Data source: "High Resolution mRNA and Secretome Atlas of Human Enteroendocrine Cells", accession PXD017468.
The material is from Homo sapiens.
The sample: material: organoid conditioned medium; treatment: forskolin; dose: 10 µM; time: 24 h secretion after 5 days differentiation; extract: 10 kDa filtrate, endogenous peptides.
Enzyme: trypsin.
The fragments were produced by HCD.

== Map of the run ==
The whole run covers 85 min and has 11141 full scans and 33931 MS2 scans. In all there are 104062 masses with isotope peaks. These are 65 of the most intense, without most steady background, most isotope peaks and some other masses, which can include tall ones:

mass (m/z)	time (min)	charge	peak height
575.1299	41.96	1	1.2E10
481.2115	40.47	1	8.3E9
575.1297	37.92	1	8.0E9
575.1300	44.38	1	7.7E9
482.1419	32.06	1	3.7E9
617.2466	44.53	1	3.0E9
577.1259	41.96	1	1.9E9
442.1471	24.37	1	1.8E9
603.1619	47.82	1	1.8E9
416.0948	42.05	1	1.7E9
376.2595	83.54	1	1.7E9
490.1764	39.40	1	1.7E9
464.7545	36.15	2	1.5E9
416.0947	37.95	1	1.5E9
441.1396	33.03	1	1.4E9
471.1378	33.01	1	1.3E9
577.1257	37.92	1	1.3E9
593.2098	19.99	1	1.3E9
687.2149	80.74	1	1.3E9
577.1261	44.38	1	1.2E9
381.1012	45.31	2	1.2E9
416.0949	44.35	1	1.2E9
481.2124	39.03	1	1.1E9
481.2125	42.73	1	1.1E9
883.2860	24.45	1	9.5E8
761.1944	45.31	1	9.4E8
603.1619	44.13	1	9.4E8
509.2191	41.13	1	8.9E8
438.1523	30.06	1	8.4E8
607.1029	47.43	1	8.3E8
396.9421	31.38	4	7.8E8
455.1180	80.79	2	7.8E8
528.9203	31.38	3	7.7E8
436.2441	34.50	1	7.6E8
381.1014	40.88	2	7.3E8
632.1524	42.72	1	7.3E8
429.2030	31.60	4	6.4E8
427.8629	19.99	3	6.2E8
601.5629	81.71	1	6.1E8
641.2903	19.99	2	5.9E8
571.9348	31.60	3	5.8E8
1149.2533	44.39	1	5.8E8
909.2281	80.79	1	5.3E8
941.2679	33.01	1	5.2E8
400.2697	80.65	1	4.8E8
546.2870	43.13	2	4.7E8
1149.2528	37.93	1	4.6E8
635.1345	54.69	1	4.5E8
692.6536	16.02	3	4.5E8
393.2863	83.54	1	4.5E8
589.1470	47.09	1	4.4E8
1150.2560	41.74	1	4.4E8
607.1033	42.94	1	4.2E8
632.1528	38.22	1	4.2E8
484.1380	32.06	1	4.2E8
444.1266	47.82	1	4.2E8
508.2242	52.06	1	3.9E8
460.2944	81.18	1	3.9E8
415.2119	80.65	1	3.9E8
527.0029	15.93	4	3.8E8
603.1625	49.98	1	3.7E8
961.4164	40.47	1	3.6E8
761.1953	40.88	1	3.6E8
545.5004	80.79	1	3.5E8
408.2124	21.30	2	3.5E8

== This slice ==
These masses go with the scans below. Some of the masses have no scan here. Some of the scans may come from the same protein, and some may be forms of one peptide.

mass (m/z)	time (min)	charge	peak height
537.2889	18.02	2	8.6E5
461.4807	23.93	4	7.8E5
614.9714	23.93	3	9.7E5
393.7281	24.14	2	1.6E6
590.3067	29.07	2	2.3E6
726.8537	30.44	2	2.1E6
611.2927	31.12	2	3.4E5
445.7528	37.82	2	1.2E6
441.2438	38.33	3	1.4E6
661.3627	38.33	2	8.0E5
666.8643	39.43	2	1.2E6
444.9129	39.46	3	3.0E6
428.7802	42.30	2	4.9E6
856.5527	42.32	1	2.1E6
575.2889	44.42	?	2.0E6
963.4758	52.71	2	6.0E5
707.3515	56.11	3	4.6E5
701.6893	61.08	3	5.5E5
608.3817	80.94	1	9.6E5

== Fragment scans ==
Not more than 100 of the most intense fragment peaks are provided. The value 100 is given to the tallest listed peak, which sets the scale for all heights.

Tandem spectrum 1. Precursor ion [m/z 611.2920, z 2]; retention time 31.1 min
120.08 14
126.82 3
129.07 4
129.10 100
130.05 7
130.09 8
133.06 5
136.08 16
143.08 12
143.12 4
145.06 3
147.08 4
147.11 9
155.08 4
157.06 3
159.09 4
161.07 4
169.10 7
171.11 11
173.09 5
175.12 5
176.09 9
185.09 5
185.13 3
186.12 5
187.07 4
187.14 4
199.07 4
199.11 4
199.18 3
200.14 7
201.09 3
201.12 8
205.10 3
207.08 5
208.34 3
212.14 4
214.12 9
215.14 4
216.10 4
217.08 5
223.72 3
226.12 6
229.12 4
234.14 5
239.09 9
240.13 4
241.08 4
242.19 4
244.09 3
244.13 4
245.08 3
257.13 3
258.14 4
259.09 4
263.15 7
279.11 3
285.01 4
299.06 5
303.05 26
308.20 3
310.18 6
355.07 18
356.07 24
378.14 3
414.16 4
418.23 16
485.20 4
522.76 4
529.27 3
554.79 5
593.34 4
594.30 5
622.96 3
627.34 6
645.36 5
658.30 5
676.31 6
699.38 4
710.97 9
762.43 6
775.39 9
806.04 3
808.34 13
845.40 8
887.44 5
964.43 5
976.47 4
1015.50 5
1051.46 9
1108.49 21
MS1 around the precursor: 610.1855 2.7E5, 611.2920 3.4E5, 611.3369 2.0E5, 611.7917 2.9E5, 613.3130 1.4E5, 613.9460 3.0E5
Annotated peaks: 143.12: a2; 171.11: b2; 207.08: y2; 240.13: b3-H2O; 258.14: b3; 699.38: b7; 808.34: y8; 887.44: b9; 964.43: y10; 1015.50: b11; 1051.46: y11; 1108.49: y12
Putative IDs: {"IGSGVERMGAGMG": "high"}
From: Heterogeneous nuclear ribonucleoprotein M (HNRNPM, P52272)

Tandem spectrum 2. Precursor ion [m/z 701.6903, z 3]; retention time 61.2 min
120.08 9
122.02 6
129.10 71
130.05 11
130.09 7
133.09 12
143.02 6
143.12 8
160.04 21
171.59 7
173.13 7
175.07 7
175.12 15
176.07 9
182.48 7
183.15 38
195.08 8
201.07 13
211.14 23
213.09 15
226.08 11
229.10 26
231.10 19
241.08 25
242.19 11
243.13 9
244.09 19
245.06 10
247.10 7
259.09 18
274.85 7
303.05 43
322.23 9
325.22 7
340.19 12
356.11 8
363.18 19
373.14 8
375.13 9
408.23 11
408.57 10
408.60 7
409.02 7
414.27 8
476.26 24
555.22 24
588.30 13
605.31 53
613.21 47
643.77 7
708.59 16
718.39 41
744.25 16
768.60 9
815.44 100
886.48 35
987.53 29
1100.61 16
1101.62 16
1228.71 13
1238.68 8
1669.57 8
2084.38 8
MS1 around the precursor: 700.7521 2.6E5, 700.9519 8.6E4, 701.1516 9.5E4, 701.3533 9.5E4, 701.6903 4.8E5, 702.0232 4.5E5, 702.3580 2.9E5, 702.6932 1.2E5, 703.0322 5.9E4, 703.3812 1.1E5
Annotated peaks: 175.12: y1; 183.15: internal PL-CO; 211.14: internal PL; 226.08: internal EN-H2O; 231.10: a2; 241.08: b2-H2O; 242.19: internal IK; 243.13: internal LE; 244.09: internal EN; 259.09: b2; 340.19: internal PLE; 363.18: y3; 373.14: internal EEN; 375.13: internal NEM; 408.23: y7++; 414.27: internal KLTA; 476.26: y4; 605.31: y5; 613.21: b5-H2O; 718.39: y6; 744.25: b6-H2O; 815.44: y7; 886.48: y8; 987.53: y9; 1100.61: y10; 1101.62: y10 13C; 1228.71: y11
Putative IDs: {"EEENEMIKLTAPLEIGMR": "very high"}
From: Promotilin (MLN, P12872)

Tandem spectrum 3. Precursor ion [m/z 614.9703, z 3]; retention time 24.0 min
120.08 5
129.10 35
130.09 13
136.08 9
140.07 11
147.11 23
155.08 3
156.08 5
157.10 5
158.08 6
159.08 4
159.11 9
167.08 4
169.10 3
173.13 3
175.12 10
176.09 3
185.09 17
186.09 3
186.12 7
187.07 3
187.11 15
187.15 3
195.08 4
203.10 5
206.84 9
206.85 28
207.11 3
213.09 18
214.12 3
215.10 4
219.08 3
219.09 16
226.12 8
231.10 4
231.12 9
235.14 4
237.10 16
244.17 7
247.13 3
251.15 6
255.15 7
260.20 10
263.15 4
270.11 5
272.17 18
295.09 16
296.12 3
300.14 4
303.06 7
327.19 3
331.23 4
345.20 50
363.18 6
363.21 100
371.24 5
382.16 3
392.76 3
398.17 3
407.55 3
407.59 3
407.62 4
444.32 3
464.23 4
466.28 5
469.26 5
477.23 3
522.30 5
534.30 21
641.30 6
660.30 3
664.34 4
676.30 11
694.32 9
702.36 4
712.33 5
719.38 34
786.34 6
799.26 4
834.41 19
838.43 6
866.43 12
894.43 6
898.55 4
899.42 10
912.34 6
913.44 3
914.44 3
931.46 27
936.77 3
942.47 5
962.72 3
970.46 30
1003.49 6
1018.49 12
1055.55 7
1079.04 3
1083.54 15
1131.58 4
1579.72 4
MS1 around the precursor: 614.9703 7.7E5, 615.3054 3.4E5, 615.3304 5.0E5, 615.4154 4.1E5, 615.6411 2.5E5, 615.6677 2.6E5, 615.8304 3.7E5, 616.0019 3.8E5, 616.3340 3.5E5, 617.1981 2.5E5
Annotated peaks: 136.08: Imm-Y; 175.12: y1; 186.12: y3++; 203.10: a2; 213.09: b2-H2O; 231.10: b2; 255.15: y2-NH3; 270.11: internal PDG; 272.17: y2; 371.24: y3; 398.17: internal PDGQ; 466.28: internal KHLS; 534.30: y4; 660.30: internal PDGQYV; 694.32: b6-H2O; 702.36: y6-NH3; 712.33: b6; 719.38: y6; 834.41: y7; 894.43: b8-H2O; 914.44: y8-NH3; 931.46: y8; 1018.49: y9; 1131.58: y10
Putative IDs: {"ETTDKHLSPDGQYVPR": "very high"}
From: Anterior gradient protein 2 homolog (AGR2, O95994)

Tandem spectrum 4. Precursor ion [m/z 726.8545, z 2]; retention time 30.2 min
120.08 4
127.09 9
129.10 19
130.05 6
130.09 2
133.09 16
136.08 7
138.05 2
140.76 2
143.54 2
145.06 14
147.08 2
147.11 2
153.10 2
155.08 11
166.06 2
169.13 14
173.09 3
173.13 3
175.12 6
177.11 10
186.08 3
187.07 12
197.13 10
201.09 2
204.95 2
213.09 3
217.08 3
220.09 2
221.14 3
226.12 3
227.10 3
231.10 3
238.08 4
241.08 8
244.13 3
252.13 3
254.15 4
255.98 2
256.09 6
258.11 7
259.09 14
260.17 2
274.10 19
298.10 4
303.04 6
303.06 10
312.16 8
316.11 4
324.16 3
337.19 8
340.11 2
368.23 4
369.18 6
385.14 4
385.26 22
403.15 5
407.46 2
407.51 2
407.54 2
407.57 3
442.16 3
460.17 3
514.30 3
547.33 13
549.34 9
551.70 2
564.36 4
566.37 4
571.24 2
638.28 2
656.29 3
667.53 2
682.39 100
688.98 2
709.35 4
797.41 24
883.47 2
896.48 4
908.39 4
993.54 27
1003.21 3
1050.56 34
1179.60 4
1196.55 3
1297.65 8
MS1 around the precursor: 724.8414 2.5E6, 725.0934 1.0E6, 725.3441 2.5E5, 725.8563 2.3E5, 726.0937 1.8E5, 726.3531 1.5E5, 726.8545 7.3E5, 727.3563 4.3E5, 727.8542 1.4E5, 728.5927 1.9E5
Annotated peaks: 127.09: internal GP-CO; 145.06: b2; 155.08: internal GP; 169.13: internal PV-CO; 173.09: internal AE-CO; 175.12: y1; 187.07: internal GE; 197.13: internal PV; 201.09: internal AE; 213.09: internal DP; 227.10: internal EP; 231.10: internal EE-CO; 241.08: internal EE-H2O; 254.15: internal GPV; 256.09: b3-H2O; 259.09: internal EE; 274.10: b3; 298.10: internal GEE-H2O; 312.16: internal PVD; 316.11: internal GEE; 368.23: y3-NH3; 369.18: internal GPVD; 385.14: b4-H2O; 385.26: y3; 403.15: b4; 442.16: b5-H2O; 460.17: b5; 514.30: y4; 638.28: b7-H2O; 656.29: b7; 682.39: y6; 797.41: y7; 896.48: y8; 993.54: y9; 1050.56: y10; 1179.60: y11
Putative IDs: {"SGEEGPVDPAEPIR": "very high"}
From: Promotilin (MLN, P12872)

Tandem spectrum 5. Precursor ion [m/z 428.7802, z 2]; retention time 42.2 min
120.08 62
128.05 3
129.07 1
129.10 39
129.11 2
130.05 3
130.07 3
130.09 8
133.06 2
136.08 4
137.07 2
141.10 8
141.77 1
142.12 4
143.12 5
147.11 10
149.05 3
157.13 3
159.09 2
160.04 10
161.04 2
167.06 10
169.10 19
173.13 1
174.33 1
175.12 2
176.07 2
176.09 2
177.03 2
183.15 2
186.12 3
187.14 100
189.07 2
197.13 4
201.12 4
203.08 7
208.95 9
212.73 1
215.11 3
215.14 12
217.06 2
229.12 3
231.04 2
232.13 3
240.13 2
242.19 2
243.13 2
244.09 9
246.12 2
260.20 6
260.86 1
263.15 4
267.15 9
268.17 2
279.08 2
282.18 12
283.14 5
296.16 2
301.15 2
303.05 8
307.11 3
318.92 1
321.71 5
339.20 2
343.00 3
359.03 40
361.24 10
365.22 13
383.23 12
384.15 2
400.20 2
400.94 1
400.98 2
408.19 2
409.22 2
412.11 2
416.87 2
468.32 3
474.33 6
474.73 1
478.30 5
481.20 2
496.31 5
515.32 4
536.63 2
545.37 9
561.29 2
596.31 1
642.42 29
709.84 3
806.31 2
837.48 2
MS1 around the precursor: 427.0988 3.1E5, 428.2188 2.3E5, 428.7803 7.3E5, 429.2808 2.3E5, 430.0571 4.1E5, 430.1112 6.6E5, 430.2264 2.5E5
Annotated peaks: 129.10: y1-H2O; 130.09: y1-NH3; 147.11: y1; 187.14: a2; 197.13: b2-H2O; 215.14: b2; 242.19: y2-H2O; 260.20: y2; 282.18: internal LPA; 321.71: y6++; 361.24: y3; 365.22: b4-H2O; 383.23: b4; 468.32: a5; 474.33: y4; 478.30: b5-H2O; 496.31: b5; 545.37: y5; 642.42: y6
Putative IDs: {"TLPAITLK": "very high"}
From: Cathepsin D (CTSD, P07339)

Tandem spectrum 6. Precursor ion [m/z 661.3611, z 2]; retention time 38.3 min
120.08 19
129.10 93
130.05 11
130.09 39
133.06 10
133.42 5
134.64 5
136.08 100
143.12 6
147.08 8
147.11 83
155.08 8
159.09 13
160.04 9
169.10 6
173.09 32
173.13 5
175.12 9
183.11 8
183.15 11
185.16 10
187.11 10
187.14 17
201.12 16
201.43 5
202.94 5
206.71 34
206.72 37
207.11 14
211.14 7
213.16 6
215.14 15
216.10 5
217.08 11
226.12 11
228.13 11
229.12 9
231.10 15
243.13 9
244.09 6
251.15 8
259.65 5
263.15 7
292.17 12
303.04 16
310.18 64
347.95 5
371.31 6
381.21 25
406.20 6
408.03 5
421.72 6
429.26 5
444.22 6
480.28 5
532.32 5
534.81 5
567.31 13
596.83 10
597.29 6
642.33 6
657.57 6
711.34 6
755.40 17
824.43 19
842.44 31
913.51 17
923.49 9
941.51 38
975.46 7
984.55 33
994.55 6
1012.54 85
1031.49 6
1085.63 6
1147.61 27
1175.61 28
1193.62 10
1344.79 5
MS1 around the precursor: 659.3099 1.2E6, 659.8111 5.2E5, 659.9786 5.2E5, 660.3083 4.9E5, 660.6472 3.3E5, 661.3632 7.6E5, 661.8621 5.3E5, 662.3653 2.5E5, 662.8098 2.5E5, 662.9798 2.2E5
Annotated peaks: 129.10: y1-H2O; 130.09: y1-NH3; 136.08: Imm-Y; 147.11: y1; 169.10: internal SV-H2O; 173.13: internal LS-CO; 183.11: internal LS-H2O; 187.11: internal SV; 201.12: internal LS; 228.13: internal NL; 231.10: a2; 292.17: y2-H2O; 310.18: y2; 381.21: y3; 421.72: b7++; 480.28: y4; 532.32: y9++; 567.31: y5; 596.83: y10++; 642.33: b5; 755.40: b6; 824.43: b7-H2O; 842.44: b7; 913.51: a8; 923.49: b8-H2O; 941.51: b8; 984.55: a9; 1012.54: b9; 1147.61: a10; 1175.61: b10
Putative IDs: {"EERNLLSVAYK": "very high"}
From: 14-3-3 protein theta (YWHAQ, P27348) (or a close relative)

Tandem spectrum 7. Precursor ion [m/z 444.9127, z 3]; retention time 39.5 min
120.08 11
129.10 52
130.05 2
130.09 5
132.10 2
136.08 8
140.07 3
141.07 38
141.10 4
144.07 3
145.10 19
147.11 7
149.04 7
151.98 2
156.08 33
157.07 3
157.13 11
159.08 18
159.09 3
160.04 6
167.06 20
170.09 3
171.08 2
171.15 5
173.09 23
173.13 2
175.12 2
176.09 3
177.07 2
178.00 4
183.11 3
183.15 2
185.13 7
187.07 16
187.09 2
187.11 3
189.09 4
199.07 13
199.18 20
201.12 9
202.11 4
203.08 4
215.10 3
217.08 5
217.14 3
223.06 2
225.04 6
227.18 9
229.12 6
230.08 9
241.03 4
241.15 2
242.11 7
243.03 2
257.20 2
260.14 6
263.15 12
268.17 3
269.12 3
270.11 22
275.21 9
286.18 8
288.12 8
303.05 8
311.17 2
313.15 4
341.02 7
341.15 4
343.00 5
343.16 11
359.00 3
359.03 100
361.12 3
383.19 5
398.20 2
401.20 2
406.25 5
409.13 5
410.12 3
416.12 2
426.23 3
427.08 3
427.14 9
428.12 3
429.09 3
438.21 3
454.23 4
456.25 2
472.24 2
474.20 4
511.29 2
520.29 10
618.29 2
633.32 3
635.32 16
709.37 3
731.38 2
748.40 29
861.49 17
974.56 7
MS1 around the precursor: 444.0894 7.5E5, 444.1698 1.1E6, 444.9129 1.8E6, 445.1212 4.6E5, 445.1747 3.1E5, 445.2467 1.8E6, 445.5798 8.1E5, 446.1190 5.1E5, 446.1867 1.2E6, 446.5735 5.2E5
Annotated peaks: 129.10: y1-H2O; 130.09: y1-NH3; 147.11: y1; 159.08: a2; 187.07: b2; 257.20: y2-H2O; 268.17: internal TAL-H2O; 270.11: b3-H2O; 275.21: y2; 286.18: internal TAL; 288.12: b3; 341.15: b4-H2O; 343.16: internal LDN; 361.12: internal DNM; 401.20: internal DTAL; 406.25: y3; 454.23: b5-H2O; 456.25: internal LLDN; 472.24: b5; 474.20: internal LDNM; 520.29: y4; 618.29: y5-NH3; 635.32: y5; 731.38: y6-NH3; 748.40: y6; 861.49: y7; 974.56: y8
Putative IDs: {"ADTALLLDNMKK": "very high"}
From: Anterior gradient protein 2 homolog (AGR2, O95994)

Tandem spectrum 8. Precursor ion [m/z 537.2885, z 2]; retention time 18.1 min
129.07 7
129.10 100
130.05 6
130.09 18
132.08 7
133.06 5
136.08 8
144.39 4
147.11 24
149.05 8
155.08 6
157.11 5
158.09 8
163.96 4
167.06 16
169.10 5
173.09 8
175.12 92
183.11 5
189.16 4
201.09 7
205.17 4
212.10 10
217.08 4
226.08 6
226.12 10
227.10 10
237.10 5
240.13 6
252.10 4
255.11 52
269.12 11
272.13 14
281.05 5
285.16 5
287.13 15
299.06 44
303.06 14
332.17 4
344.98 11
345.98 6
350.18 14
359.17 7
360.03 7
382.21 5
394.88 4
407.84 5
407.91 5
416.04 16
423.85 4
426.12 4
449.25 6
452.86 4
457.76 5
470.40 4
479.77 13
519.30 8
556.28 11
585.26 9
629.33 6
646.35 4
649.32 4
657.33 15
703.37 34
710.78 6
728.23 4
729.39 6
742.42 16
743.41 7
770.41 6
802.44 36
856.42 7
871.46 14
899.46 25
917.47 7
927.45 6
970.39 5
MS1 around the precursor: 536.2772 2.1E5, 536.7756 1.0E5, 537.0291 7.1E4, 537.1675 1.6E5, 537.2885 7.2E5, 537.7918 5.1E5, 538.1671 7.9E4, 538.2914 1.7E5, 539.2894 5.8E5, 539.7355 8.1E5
Annotated peaks: 157.11: y1-H2O; 158.09: y1-NH3; 175.12: y1; 255.11: b2-NH3; 272.13: b2; 285.16: internal VGQ; 287.13: y2-NH3; 479.77: y8++; 556.28: b5; 629.33: a6; 646.35: y5; 657.33: b6; 703.37: y6; 742.42: a7; 770.41: b7; 802.44: y7; 871.46: a8; 899.46: b8
Putative IDs: {"DRVGQTIER": "very high"}
From: Heterogeneous nuclear ribonucleoprotein M (HNRNPM, P52272)

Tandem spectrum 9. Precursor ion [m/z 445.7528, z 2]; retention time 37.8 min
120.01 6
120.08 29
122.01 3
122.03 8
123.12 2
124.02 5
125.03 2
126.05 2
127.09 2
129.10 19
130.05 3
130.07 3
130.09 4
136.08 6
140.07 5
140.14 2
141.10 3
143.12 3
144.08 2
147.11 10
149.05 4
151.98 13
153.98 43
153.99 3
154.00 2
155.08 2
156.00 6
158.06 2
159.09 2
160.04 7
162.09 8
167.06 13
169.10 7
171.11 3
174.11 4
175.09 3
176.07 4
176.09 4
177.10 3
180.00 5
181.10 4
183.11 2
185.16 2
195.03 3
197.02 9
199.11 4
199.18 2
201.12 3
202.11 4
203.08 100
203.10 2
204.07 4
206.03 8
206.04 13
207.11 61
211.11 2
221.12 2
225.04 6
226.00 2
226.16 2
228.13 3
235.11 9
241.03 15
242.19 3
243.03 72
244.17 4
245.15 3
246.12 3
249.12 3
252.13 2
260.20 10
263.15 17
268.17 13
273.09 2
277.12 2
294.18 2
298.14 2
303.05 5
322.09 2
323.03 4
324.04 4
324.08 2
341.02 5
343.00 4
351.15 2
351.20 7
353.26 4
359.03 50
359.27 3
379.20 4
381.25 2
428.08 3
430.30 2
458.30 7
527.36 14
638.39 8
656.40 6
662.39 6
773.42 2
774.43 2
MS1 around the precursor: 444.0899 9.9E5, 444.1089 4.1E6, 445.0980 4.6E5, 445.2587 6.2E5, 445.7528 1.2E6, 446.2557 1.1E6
Annotated peaks: 120.08: Imm-F; 129.10: y1-H2O; 130.09: y1-NH3; 147.11: y1; 207.11: a2; 235.11: b2; 242.19: y2-H2O; 260.20: y2; 359.27: y3; 430.30: y4; 527.36: y5; 638.39: y6-H2O; 656.40: y6
Putative IDs: {"SFEPAVLK": "very high"}
From: Alpha-ketoglutarate-dependent dioxygenase FTO (FTO, Q9C0B1)

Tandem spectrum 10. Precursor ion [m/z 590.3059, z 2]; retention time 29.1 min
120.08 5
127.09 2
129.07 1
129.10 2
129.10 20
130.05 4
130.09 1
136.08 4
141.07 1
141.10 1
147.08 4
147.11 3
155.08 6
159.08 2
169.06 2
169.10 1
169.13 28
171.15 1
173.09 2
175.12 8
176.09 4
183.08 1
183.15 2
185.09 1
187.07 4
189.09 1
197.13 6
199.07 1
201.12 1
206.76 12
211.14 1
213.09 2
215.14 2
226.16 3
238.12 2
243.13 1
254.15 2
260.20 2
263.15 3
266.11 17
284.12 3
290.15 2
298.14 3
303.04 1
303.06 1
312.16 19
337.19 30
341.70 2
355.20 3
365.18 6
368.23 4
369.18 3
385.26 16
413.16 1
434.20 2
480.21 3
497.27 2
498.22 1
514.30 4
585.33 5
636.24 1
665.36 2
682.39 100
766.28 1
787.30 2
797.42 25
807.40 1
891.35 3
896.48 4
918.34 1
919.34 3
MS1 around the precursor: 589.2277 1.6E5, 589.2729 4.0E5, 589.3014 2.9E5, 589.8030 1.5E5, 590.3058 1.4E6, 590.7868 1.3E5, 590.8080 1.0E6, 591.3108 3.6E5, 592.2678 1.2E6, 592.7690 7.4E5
Against scan 4, this peptide measures about 273.10 Da lighter. The peaks in common include that scan's y1, y3, y4, y6, y7 and y8. Shifted by that mass: scan 4's b5 to 187.07 (b2 here).
Annotated peaks: 127.09: internal GP-CO; 141.10: internal PA-CO; 155.08: internal GP; 159.08: a2; 169.06: b2-H2O; 169.10: internal PA; 169.13: internal PV-CO; 175.12: y1; 183.15: internal PI-CO; 185.09: internal DP-CO; 187.07: b2; 197.13: internal PV; 211.14: internal PI; 213.09: internal DP; 254.15: internal GPV; 266.11: b3-H2O; 284.12: b3; 298.14: internal PAE; 312.16: internal PVD; 341.70: y6++; 365.18: b4-H2O; 368.23: y3-NH3; 369.18: internal GPVD; 385.26: y3; 413.16: internal DPAE; 480.21: b5-H2O; 497.27: y9++; 498.22: b5; 514.30: y4; 585.33: y5; 665.36: y6-NH3; 682.39: y6; 797.42: y7; 896.48: y8
Putative IDs: {"EGPVDPAEPIR": "very high"}
From: Promotilin (MLN, P12872)

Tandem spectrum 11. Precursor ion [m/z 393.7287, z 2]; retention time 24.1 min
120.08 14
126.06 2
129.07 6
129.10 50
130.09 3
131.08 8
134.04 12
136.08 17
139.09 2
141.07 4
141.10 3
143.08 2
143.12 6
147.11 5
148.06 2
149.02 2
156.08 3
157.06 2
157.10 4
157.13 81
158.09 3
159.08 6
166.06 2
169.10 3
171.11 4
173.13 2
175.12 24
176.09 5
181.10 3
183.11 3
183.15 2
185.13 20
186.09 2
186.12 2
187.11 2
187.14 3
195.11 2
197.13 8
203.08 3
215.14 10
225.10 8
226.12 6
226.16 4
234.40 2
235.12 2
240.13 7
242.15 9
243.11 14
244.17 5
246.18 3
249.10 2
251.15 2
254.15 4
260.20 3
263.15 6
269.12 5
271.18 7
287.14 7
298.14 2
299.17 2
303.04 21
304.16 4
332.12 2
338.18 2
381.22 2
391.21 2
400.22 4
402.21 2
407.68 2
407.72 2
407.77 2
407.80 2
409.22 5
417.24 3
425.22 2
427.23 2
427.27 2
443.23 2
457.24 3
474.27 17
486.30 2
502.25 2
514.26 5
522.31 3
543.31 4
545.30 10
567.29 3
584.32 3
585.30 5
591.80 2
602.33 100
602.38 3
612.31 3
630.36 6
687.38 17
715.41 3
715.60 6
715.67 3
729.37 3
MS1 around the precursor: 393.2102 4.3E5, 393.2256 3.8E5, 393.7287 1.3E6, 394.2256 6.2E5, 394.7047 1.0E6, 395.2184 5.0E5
Annotated peaks: 129.07: internal GA; 143.12: internal LG-CO; 157.13: a2; 158.09: y1-NH3; 171.11: internal LG; 175.12: y1; 185.13: b2; 186.09: internal GAG; 242.15: b3; 287.14: y2-NH3; 299.17: internal LGAG; 304.16: y2; 400.22: y3-NH3; 417.24: y3; 457.24: y4-NH3; 474.27: y4; 545.30: y5; 584.32: y6-H2O; 585.30: y6-NH3; 602.33: y6; 715.41: y7
Putative IDs: {"ALGAGIER": "very high"}
From: Heterogeneous nuclear ribonucleoprotein M (HNRNPM, P52272)

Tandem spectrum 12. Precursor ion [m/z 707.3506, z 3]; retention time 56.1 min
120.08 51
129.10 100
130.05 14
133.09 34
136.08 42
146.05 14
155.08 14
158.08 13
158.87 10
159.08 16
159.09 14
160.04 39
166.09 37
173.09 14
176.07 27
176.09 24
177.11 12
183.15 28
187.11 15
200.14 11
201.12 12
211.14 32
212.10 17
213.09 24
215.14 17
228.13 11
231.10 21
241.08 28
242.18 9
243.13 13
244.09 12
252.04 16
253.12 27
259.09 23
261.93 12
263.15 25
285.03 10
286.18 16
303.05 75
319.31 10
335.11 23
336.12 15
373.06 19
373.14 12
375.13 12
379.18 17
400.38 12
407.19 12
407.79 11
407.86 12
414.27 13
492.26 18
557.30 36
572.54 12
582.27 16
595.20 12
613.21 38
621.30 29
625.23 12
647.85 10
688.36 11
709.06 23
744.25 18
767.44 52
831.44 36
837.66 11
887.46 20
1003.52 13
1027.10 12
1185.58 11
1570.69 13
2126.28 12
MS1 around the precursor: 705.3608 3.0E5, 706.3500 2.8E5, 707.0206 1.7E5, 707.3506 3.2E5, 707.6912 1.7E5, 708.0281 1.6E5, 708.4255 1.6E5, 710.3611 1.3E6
Annotated peaks: 231.10: a2; 241.08: b2-H2O; 259.09: b2; 379.18: y3; 492.26: y4; 557.30: y5-CH4SO; 613.21: b5-H2O; 621.30: y5; 744.25: b6-H2O; 767.44: y7-CH4SO; 831.44: y7; 1003.52: y9
Putative IDs: {"EEENEMIKLTAPLEIGM[Oxidation]R as its M+1 isotope": "moderate", "EEEN[Deamidated]EMIKLTAPLEIGM[Oxidation]R": "very low"}
A deamidated peptide is hard to tell from a heavier isotope of the unmodified one.
From: Promotilin (MLN, P12872)

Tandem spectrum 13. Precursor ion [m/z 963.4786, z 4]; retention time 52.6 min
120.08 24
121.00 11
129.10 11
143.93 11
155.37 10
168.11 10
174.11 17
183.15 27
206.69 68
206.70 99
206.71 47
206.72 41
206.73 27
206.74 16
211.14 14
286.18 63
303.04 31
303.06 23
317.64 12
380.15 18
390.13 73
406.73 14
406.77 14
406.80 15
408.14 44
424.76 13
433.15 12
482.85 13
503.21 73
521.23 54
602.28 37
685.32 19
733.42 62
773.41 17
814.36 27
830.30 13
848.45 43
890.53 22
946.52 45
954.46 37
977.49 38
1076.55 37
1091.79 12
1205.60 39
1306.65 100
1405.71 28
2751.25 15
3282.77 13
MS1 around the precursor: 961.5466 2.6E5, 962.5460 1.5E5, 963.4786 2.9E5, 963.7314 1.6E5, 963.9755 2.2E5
Annotated peaks: no ion series assigned
Putative IDs: no peptide assigned

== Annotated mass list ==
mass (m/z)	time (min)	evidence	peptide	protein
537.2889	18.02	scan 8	DRVGQTIER	HNRNPM
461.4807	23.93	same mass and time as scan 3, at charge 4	ETTDKHLSPDGQYVPR	AGR2
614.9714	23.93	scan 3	ETTDKHLSPDGQYVPR	AGR2
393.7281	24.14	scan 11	ALGAGIER	HNRNPM
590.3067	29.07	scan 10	EGPVDPAEPIR	MLN
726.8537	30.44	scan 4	SGEEGPVDPAEPIR	MLN
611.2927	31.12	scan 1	IGSGVERMGAGMG	HNRNPM
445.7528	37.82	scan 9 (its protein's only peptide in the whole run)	SFEPAVLK	FTO (rests on one peptide)
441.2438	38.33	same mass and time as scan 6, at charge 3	EERNLLSVAYK	YWHAQ (or a close relative)
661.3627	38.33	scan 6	EERNLLSVAYK	YWHAQ (or a close relative)
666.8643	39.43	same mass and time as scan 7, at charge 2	ADTALLLDNMKK	AGR2
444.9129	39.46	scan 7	ADTALLLDNMKK	AGR2
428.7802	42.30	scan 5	TLPAITLK	CTSD
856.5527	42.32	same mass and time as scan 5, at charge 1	TLPAITLK	CTSD
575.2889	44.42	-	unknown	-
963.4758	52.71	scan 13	unknown	-
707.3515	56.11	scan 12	EEENEMIKLTAPLEIGM[Oxidation]R as its M+1 isotope (uncertain)	MLN
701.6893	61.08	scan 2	EEENEMIKLTAPLEIGMR	MLN
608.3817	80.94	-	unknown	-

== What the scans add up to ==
- Scans 1, 8 and 11: 3 peptides of Heterogeneous nuclear ribonucleoprotein M (HNRNPM, P52272). These scans cover residues 479-491, 502-510 and 599-606 of its 730 residues.
- Scans 2, 4, 10 and 12: 3 peptides of Promotilin (MLN, P12872). These scans cover residues 57-88 of its 115 residues.
- Scans 3 and 7: 2 peptides of Anterior gradient protein 2 homolog (AGR2, O95994). These scans cover residues 112-127 and 155-166 of its 175 residues.